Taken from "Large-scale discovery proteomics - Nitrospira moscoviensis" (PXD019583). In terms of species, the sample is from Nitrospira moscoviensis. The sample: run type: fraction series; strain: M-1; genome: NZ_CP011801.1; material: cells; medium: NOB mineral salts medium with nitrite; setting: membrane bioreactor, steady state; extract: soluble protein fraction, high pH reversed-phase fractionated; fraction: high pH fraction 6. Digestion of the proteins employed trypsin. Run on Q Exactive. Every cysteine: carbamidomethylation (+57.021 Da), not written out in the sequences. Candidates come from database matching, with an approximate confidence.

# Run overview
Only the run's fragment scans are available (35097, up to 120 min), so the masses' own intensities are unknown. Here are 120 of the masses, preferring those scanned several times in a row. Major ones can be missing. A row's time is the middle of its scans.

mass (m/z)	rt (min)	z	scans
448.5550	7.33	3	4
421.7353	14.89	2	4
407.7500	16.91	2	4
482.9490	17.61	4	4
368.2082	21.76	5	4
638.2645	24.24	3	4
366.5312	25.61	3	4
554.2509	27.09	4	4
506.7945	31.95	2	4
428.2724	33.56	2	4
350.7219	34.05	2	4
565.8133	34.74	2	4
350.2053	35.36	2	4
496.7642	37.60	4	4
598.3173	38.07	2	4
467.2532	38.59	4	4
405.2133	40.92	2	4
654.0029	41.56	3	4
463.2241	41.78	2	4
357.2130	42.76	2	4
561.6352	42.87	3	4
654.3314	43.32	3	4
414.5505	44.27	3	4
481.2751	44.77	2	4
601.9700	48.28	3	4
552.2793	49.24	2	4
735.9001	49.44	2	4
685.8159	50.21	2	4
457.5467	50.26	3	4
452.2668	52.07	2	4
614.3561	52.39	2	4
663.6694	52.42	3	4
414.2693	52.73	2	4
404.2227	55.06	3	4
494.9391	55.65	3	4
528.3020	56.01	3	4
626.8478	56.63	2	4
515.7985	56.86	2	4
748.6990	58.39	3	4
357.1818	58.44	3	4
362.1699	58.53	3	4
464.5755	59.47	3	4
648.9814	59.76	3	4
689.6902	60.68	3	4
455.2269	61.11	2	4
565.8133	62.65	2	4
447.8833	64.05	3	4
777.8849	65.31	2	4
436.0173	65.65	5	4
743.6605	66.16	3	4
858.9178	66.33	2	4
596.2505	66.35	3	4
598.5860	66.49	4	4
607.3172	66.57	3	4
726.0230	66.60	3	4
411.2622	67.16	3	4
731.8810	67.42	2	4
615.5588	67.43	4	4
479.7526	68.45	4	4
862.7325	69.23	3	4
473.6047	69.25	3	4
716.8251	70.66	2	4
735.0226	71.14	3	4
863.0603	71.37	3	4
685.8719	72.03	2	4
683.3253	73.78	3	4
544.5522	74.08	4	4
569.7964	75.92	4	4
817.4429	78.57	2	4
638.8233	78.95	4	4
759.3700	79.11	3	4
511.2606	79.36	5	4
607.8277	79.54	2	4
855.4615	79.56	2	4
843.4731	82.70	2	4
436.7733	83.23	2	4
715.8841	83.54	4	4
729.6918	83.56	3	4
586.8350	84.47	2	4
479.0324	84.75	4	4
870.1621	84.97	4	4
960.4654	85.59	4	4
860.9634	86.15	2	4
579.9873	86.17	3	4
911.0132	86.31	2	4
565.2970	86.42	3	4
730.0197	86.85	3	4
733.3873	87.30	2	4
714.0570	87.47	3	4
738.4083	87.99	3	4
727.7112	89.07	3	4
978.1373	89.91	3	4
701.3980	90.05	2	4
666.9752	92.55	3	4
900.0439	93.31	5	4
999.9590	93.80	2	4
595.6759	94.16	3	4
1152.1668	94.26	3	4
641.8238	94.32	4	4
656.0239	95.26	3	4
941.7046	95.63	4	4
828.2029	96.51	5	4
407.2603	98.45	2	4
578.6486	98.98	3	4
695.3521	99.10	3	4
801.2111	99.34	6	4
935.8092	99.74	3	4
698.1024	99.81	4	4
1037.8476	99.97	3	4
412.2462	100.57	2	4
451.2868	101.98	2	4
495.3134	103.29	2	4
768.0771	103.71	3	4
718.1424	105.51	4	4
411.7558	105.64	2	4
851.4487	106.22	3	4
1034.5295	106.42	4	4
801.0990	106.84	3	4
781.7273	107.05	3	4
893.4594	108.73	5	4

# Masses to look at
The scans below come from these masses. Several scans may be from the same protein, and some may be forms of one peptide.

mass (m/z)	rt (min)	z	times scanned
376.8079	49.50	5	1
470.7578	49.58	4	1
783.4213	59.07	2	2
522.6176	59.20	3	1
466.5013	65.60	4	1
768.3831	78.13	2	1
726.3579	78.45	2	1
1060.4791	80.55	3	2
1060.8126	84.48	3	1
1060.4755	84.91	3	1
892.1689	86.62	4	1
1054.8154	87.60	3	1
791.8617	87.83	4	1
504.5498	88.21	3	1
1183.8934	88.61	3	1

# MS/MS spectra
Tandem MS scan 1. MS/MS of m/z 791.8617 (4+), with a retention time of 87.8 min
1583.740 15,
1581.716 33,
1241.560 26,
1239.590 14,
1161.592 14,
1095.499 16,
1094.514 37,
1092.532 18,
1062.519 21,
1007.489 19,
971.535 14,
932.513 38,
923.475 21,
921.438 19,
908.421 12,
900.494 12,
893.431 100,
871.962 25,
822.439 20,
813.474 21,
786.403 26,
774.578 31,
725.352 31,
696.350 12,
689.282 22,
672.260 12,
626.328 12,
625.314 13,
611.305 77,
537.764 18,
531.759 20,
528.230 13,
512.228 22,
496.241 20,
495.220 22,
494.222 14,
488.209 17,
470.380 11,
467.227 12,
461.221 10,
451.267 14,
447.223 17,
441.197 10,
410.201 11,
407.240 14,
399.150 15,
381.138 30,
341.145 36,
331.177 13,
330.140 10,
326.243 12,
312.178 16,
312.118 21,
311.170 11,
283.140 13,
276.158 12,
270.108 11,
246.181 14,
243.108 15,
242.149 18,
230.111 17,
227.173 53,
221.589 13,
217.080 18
Ranking:
* EAESILAQNPSYFMPDQFSNPANPAMHR selected as M+2 [likely]
* EAESILAQN(deam)PSYFMPDQFSNPANPAMHR selected as M+1 [unlikely]
Either deamidation, or the instrument picked a heavier isotope.
Source protein: cysteine synthase (cysK, A0A0K2GDY0)
Explained peaks for the first candidate:
* 283.140 = internal NPA
* 312.118 = b3-H2O
* 312.178 = y2
* 341.145 = internal PDQ
* 399.150 = b4-H2O
* 447.223 = y8++
* 488.209 = internal PDQF
* 495.220 = internal PSYF
* 496.241 = y4-H2O
* 512.228 = b5-H2O
* 611.305 = y5
* 625.314 = b6-H2O
* 689.282 = internal PDQFSN
* 696.350 = b7-H2O
* 725.352 = y6
* 893.431 = y8
* 1007.489 = y9
* 1094.514 = y10
* 1095.499 = y19-NH3++
* 1241.560 = y11
* 1581.716 = b14

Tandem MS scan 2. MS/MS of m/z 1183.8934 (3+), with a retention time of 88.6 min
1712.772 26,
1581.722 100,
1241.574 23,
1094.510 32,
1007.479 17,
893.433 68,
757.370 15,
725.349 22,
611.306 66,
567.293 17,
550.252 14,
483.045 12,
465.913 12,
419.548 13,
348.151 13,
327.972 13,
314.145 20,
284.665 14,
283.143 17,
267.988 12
Ranking:
* GSIKEAESILAQNPSYFMPDQFSNPANPAMHR selected as M+2 [probable]
Source protein: cysteine synthase (cysK, A0A0K2GDY0)
Explained peaks:
* 314.145 = internal AQN
* 348.151 = internal PSY
* 611.306 = y5
* 725.349 = y6
* 893.433 = y8
* 1007.479 = y9
* 1094.510 = y10
* 1241.574 = y11
* 1581.722 = y14
* 1712.772 = y15

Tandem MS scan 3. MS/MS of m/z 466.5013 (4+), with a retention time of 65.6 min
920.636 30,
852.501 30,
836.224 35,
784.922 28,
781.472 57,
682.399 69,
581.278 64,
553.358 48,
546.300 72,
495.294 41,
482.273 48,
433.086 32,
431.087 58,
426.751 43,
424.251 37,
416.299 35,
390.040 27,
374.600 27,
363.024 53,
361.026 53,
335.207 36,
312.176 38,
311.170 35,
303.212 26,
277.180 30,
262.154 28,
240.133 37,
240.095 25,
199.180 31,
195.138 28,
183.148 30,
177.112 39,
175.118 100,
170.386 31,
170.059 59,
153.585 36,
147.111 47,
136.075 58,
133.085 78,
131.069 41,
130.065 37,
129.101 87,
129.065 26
Ranking:
* (pyro)-QKLAAQMEQAVEHLKR [confident]
Source protein: Ribosome-recycling factor (frr, A0A0K2GB51)
Explained peaks:
* 175.118 = y1
* 177.112 = b3++
* 240.133 = b2
* 277.180 = y4++
* 303.212 = y2
* 312.176 = b6++
* 335.207 = b3-H2O
* 416.299 = y3
* 424.251 = b4
* 426.751 = y7++
* 482.273 = y8-NH3++
* 495.294 = b5
* 546.300 = y9-H2O++
* 553.358 = y4
* 682.399 = y5
* 781.472 = y6
* 852.501 = y7

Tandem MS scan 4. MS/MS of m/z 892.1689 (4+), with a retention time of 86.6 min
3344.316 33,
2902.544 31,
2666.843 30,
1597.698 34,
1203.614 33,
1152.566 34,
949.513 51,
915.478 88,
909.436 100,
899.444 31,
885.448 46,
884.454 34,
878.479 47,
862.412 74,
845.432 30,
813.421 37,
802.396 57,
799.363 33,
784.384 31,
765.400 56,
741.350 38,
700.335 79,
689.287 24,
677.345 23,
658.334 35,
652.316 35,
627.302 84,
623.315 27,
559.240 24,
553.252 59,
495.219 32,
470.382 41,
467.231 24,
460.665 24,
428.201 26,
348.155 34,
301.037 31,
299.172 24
Ranking:
* GSIKEAESILAQNPSYFMPDQFSNPANPAM(ox)HR selected as M+2 [possible]
* GSIKEAESILAQN(deam)PSYFMPDQFSNPANPAM(ox)HR selected as M+1 [unlikely]
Either deamidation, or the instrument picked a heavier isotope.
Source protein: cysteine synthase (cysK, A0A0K2GDY0), if the peptide is right
Explained peaks for the first candidate:
* 348.155 = internal PSY
* 627.302 = y5
* 677.345 = y6-CH4SO
* 689.287 = internal PDQFSN
* 741.350 = y6
* 784.384 = b8-H2O
* 799.363 = y14++
* 802.396 = b8
* 845.432 = y8-CH4SO
* 909.436 = y8
* 915.478 = b9
* 1597.698 = y14

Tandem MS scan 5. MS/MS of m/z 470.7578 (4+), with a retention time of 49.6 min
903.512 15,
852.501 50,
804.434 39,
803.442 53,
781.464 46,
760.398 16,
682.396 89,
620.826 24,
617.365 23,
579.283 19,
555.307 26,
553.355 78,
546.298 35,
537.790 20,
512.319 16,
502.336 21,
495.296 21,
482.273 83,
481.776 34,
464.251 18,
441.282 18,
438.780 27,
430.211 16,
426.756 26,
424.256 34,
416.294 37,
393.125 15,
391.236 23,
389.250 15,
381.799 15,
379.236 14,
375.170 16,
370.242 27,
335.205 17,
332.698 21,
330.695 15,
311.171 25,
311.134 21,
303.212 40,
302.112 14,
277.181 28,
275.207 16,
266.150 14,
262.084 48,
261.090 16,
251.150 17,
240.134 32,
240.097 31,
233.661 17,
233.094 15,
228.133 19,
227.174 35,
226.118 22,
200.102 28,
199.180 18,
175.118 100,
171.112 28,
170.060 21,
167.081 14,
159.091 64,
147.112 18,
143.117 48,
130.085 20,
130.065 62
Against scan 3, this peptide measures about 17.03 Da heavier. Recurring here: that scan's y2, y3, y4, y4++, y5, y6, y7 and y7++. Shifted by that mass: scan 3's b4 to 441.282, b5 to 512.319.
Ranking:
* QKLAAQMEQAVEHLKR [confident]
Source protein: Ribosome-recycling factor (frr, A0A0K2GB51)
Explained peaks:
* 175.118 = y1
* 200.102 = internal AQ
* 228.133 = y5+++
* 233.094 = internal ME-CO
* 240.134 = b2-NH3
* 251.150 = internal HL
* 261.090 = internal ME
* 277.181 = y4++
* 303.212 = y2
* 332.698 = y5-H2O++
* 370.242 = b3
* 391.236 = y6++
* 416.294 = y3
* 424.256 = b4-NH3
* 426.756 = y7++
* 441.282 = b4
* 481.776 = y8-H2O++
* 482.273 = y8-NH3++
* 495.296 = b5-NH3
* 512.319 = b5
* 546.298 = y9-H2O++
* 553.355 = y4
* 555.307 = y9++
* 620.826 = y10++
* 682.396 = y5
* 781.464 = y6
* 852.501 = y7
Probable second peptide in the scan: LGGM(ox)MVWDLNKK (3+, m/z 469.91): y1 147.112, b2 171.112, y2 275.207, b4 375.170, y3 389.250, y4 502.336, y6 803.442

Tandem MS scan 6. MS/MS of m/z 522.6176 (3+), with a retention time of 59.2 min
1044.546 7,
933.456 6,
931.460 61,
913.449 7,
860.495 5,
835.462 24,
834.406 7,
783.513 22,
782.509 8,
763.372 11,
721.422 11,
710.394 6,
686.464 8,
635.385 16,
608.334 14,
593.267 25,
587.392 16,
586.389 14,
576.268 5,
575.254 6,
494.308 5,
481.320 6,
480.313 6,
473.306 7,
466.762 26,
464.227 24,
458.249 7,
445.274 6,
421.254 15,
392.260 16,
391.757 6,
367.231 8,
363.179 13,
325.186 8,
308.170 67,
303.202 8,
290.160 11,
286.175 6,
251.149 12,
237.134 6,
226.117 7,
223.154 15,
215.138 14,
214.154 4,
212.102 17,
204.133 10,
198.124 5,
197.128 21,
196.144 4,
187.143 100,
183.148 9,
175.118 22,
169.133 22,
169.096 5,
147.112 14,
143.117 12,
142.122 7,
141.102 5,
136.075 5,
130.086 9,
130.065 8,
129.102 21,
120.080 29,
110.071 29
Ranking:
* TIAVHIPAGIETGMR [confident]
Source protein: Chaperone protein DnaJ (dnaJ, A0A0K2GD60)
Explained peaks:
* 110.071 = imm H
* 141.102 = internal PA-CO
* 169.096 = internal PA
* 175.118 = y1
* 187.143 = a2
* 197.128 = b2-H2O
* 215.138 = b2
* 223.154 = internal HI-CO
* 226.117 = internal PAG
* 237.134 = internal VH
* 251.149 = internal HI
* 286.175 = b3
* 308.170 = internal AVH
* 363.179 = y3
* 367.231 = b4-H2O
* 421.254 = internal IAVH
* 464.227 = y4
* 575.254 = y5-H2O
* 593.267 = y5
* 635.385 = b6
* 763.372 = y7
* 834.406 = y8
* 860.495 = b9
* 913.449 = y9-H2O
* 931.460 = y9
* 1044.546 = y10
Probable second peptide in the scan: AGMPVLGIVGK (2+, m/z 521.31): y1 147.112, y2 204.133, y3 303.202, y5 473.306, y6 586.389, y8 782.509

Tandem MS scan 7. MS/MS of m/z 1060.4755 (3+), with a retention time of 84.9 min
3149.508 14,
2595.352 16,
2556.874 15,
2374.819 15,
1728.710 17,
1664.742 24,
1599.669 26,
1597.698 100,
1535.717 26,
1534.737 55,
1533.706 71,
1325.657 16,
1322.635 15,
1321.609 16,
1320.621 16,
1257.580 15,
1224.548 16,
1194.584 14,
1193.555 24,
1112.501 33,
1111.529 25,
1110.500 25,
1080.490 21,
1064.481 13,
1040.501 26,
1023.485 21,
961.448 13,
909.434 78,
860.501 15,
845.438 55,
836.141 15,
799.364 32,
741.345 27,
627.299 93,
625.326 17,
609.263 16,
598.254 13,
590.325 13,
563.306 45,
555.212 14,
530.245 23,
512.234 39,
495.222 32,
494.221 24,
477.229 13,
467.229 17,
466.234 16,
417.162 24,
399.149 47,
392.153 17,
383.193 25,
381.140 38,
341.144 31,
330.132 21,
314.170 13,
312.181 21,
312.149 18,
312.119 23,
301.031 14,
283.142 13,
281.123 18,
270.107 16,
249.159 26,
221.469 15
Ranking:
* EAESILAQNPSYFMPDQFSNPANPAM(ox)HR selected as M+1 [unlikely]
* EAESILAQN(deam)PSYFMPDQFSNPANPAM(ox)HR [unlikely]
* EAESILAQ(deam)NPSYFMPDQFSNPANPAM(ox)HR [unlikely]
Either deamidation, or the instrument picked a heavier isotope.
Source protein: cysteine synthase (cysK, A0A0K2GDY0)
Explained peaks for the first candidate:
* 283.142 = internal NPA
* 312.119 = b3-H2O
* 312.181 = y2
* 330.132 = b3
* 341.144 = internal PDQ
* 399.149 = b4-H2O
* 417.162 = b4
* 495.222 = internal PSYF
* 512.234 = y9++
* 530.245 = b5
* 563.306 = y5-CH4SO
* 625.326 = b6-H2O
* 627.299 = y5
* 741.345 = y6
* 799.364 = y14++
* 845.438 = y8-CH4SO
* 909.434 = y8
* 1023.485 = y9
* 1110.500 = y10
* 1224.548 = y21-NH3++
* 1257.580 = y11
* 1597.698 = y14

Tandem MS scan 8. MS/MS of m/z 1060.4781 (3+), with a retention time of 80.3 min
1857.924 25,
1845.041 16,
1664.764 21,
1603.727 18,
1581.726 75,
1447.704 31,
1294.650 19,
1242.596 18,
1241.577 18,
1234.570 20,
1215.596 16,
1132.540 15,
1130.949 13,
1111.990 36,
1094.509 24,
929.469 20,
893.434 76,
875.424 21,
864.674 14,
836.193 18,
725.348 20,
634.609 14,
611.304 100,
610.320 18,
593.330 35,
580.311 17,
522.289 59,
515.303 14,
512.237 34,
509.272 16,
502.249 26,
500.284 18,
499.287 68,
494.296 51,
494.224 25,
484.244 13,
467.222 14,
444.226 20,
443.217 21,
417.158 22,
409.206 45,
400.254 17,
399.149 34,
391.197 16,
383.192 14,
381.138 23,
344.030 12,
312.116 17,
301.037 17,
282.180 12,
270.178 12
Ranking:
* EAESILAQNPSYFM(ox)PDQFSNPANPAMHR selected as M+1 [likely]
* EAESILAQN(deam)PSYFM(ox)PDQFSNPANPAMHR [unlikely]
Either deamidation, or the instrument picked a heavier isotope.
Source protein: cysteine synthase (cysK, A0A0K2GDY0)
Explained peaks for the first candidate:
* 312.116 = b3-H2O
* 399.149 = b4-H2O
* 417.158 = b4
* 443.217 = y3
* 512.237 = b5-H2O
* 611.304 = y5
* 725.348 = y6
* 893.434 = y8
* 1094.509 = y10
* 1111.990 = y19++
* 1241.577 = y11
* 1581.726 = y14

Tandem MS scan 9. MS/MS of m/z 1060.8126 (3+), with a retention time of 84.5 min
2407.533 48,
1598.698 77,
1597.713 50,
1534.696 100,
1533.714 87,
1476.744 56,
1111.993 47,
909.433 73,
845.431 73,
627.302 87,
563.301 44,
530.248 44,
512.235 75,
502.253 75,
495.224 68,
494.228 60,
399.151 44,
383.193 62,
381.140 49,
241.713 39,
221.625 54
Ranking:
* EAESILAQNPSYFMPDQFSNPANPAM(ox)HR selected as M+2 [possible]
Source protein: cysteine synthase (cysK, A0A0K2GDY0), if the peptide is right
Explained peaks:
* 399.151 = b4-H2O
* 495.224 = internal PSYF
* 502.253 = a5
* 512.235 = y9++
* 530.248 = b5
* 563.301 = y5-CH4SO
* 627.302 = y5
* 845.431 = y8-CH4SO
* 909.433 = y8
* 1111.993 = y19++
* 1533.714 = y14-CH4SO
* 1597.713 = y14

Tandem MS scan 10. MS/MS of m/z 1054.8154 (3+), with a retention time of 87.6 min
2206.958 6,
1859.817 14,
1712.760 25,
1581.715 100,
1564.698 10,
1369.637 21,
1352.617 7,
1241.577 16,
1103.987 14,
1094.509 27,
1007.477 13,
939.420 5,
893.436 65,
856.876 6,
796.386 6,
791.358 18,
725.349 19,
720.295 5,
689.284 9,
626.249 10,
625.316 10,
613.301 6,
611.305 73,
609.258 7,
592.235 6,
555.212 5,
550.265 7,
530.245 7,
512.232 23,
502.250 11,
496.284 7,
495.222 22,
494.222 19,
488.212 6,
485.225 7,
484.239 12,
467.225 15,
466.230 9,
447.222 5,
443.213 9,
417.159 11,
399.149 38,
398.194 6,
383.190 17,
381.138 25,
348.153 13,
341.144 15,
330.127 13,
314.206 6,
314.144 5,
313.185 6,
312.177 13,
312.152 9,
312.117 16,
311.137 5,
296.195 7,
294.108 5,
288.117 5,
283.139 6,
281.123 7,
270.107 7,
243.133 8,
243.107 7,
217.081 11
Ranking:
* EAESILAQNPSYFMPDQFSNPANPAMHR [confident]
Source protein: cysteine synthase (cysK, A0A0K2GDY0)
Explained peaks:
* 217.081 = internal ES
* 243.107 = internal QN
* 270.107 = internal AES-H2O
* 283.139 = internal NPA
* 288.117 = internal AES
* 296.195 = internal SIL-H2O
* 311.137 = internal YF
* 312.117 = b3-H2O
* 312.177 = y2
* 313.185 = internal LAQ
* 314.144 = internal AQN
* 314.206 = internal SIL
* 330.127 = b3
* 341.144 = internal PDQ
* 348.153 = internal PSY
* 399.149 = b4-H2O
* 417.159 = b4
* 443.213 = y3
* 447.222 = y8++
* 488.212 = internal PDQF
* 495.222 = internal PSYF
* 502.250 = a5
* 512.232 = b5-H2O
* 530.245 = b5
* 611.305 = y5
* 625.316 = b6-H2O
* 689.284 = internal PDQFSN
* 725.349 = y6
* 791.358 = y14++
* 796.386 = y7
* 856.876 = y15++
* 893.436 = y8
* 1007.477 = y9
* 1094.509 = y10
* 1103.987 = y19++
* 1241.577 = y11
* 1352.617 = y12-NH3
* 1369.637 = y12
* 1564.698 = b14-NH3
* 1581.715 = b14
* 1712.760 = y15
* 1859.817 = y16
* 2206.958 = y19

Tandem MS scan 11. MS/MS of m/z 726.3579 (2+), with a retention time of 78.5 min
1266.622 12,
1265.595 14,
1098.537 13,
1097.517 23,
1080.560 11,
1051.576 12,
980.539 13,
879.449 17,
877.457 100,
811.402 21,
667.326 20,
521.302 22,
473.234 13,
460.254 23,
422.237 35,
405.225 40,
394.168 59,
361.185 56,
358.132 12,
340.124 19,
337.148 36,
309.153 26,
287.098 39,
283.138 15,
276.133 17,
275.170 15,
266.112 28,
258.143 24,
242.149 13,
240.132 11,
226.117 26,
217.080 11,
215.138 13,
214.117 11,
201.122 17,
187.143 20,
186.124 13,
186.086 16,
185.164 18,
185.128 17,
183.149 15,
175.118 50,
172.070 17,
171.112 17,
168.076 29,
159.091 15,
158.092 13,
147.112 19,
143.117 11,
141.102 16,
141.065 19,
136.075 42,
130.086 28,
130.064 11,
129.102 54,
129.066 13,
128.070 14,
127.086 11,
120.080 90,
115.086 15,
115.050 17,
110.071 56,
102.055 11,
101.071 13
Ranking: unknown

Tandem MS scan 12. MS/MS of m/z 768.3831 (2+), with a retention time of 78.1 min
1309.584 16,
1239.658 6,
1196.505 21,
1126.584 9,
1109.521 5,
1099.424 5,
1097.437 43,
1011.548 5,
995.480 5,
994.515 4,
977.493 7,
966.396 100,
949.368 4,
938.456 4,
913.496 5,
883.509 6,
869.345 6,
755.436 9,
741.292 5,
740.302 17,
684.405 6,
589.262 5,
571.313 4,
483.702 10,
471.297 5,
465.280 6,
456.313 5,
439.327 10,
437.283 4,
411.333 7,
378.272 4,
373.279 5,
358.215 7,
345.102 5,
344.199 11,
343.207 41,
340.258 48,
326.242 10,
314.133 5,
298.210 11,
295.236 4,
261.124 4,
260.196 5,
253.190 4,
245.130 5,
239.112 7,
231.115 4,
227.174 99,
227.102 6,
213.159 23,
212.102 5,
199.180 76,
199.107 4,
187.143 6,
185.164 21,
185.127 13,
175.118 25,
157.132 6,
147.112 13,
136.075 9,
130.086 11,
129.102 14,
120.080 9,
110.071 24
Ranking:
* LILVMPESMSMER [confident]
Source protein: cysteine synthase (cysK, A0A0K2GDY0)
Explained peaks:
* 175.118 = y1
* 185.164 = internal LV-CO
* 199.107 = internal PE-CO
* 199.180 = a2
* 213.159 = internal LV
* 227.102 = internal PE
* 227.174 = b2
* 231.115 = internal VM
* 314.133 = internal PES
* 326.242 = internal ILV
* 340.258 = b3
* 344.199 = internal LVM
* 411.333 = a4
* 439.327 = b4
* 483.702 = y8++
* 740.302 = y6
* 869.345 = y7
* 949.368 = y8-NH3
* 966.396 = y8
* 1097.437 = y9
* 1196.505 = y10
* 1309.584 = y11
Probable second peptide in the scan: LAILDQQALLDPAR (2+, m/z 768.94): b2 185.127, b3 298.210, y3 343.207, y5 571.313, y6 684.405, y7 755.436, y9 1011.548, y10 1126.584, y11 1239.658

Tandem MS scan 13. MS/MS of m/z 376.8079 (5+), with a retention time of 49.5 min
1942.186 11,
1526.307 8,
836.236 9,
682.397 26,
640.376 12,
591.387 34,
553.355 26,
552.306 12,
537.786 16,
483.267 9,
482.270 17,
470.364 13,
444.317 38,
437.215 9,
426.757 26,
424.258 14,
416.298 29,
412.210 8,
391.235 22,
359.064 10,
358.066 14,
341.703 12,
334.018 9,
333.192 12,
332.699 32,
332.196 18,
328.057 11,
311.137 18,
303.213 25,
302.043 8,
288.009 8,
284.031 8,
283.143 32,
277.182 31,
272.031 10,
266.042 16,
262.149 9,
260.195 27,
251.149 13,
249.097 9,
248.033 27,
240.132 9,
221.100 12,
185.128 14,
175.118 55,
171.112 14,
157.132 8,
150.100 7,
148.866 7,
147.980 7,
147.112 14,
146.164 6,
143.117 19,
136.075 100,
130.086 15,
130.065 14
Same neutral mass as scan 5, at another charge and at about the same time. The peaks in common include that scan's y1, y2, y3, y4, y4++, y5, y6++ and y7++.
Ranking:
* QKLAAQMEQAVEHLKR [confident]
Source protein: Ribosome-recycling factor (frr, A0A0K2GB51)
Explained peaks:
* 175.118 = y1
* 240.132 = b2-NH3
* 277.182 = y4++
* 303.213 = y2
* 332.699 = y5-H2O++
* 333.192 = y5-NH3++
* 341.703 = y5++
* 391.235 = y6++
* 416.298 = y3
* 424.258 = b4-NH3
* 426.757 = y7++
* 437.215 = internal AVEH
* 482.270 = y8-NH3++
* 553.355 = y4
* 640.376 = b6
* 682.397 = y5

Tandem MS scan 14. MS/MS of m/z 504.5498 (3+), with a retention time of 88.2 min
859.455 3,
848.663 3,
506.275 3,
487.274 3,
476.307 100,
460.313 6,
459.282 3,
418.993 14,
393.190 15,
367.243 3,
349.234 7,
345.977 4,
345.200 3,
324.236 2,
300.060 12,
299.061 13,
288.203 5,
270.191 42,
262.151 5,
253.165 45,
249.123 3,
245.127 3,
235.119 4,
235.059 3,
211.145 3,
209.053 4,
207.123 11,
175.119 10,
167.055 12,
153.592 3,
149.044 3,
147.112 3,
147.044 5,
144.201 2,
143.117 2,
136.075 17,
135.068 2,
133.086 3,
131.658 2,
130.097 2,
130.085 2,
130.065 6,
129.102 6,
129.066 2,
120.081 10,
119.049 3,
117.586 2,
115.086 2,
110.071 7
Ranking: unidentified

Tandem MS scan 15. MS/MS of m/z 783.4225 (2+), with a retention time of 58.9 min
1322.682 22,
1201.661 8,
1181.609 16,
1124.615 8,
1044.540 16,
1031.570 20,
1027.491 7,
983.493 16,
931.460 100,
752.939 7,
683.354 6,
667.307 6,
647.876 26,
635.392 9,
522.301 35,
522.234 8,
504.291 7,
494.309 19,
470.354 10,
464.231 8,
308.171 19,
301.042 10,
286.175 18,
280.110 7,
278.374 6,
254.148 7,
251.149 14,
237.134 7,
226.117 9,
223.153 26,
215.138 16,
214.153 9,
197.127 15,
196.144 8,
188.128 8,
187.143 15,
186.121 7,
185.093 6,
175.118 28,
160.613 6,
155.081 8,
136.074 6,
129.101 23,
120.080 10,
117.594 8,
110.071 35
Same neutral mass as scan 6, in a different charge state and at about the same time. The peaks in common include scan 6's b2, b3, b6, y1, y4, y9 and y10.
Ranking:
* TIAVHIPAGIETGMR [confident]
Source protein: Chaperone protein DnaJ (dnaJ, A0A0K2GD60)
Explained peaks:
* 110.071 = imm H
* 175.118 = y1
* 187.143 = a2
* 197.127 = b2-H2O
* 215.138 = b2
* 223.153 = internal HI-CO
* 226.117 = internal PAG
* 237.134 = internal VH
* 251.149 = internal HI
* 286.175 = b3
* 308.171 = internal AVH
* 464.231 = y4
* 494.309 = a5
* 504.291 = b5-H2O
* 522.301 = b5
* 635.392 = b6
* 931.460 = y9
* 1044.540 = y10
* 1181.609 = y11

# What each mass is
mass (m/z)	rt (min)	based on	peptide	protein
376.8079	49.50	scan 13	QKLAAQMEQAVEHLKR	frr
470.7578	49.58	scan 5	QKLAAQMEQAVEHLKR	frr
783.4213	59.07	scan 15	TIAVHIPAGIETGMR	dnaJ
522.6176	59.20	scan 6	TIAVHIPAGIETGMR	dnaJ
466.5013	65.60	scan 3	(pyro)-QKLAAQMEQAVEHLKR	frr
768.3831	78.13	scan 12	LILVMPESMSMER	cysK
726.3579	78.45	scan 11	no label	-
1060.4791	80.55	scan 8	EAESILAQNPSYFM(ox)PDQFSNPANPAMHR selected as M+1 (uncertain)	cysK
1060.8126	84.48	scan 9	EAESILAQNPSYFMPDQFSNPANPAM(ox)HR selected as M+2 (uncertain)	cysK, if the peptide is right
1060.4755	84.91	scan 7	EAESILAQNPSYFMPDQFSNPANPAM(ox)HR selected as M+1 (uncertain)	cysK
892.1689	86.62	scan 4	GSIKEAESILAQNPSYFMPDQFSNPANPAM(ox)HR selected as M+2 (only a guess)	cysK, if the peptide is right
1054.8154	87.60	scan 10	EAESILAQNPSYFMPDQFSNPANPAMHR	cysK
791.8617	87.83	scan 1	EAESILAQNPSYFMPDQFSNPANPAMHR selected as M+2 (uncertain)	cysK
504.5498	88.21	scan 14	no label	-
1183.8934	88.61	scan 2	GSIKEAESILAQNPSYFMPDQFSNPANPAMHR selected as M+2	cysK

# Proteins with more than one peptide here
- Scans 1, 2, 7, 8, 10 and 12: 3 peptides of cysteine synthase (cysK, A0A0K2GDY0). These scans cover residues 92-104 and 126-157 of its 309 residues. Scans 4 and 9 may belong here too.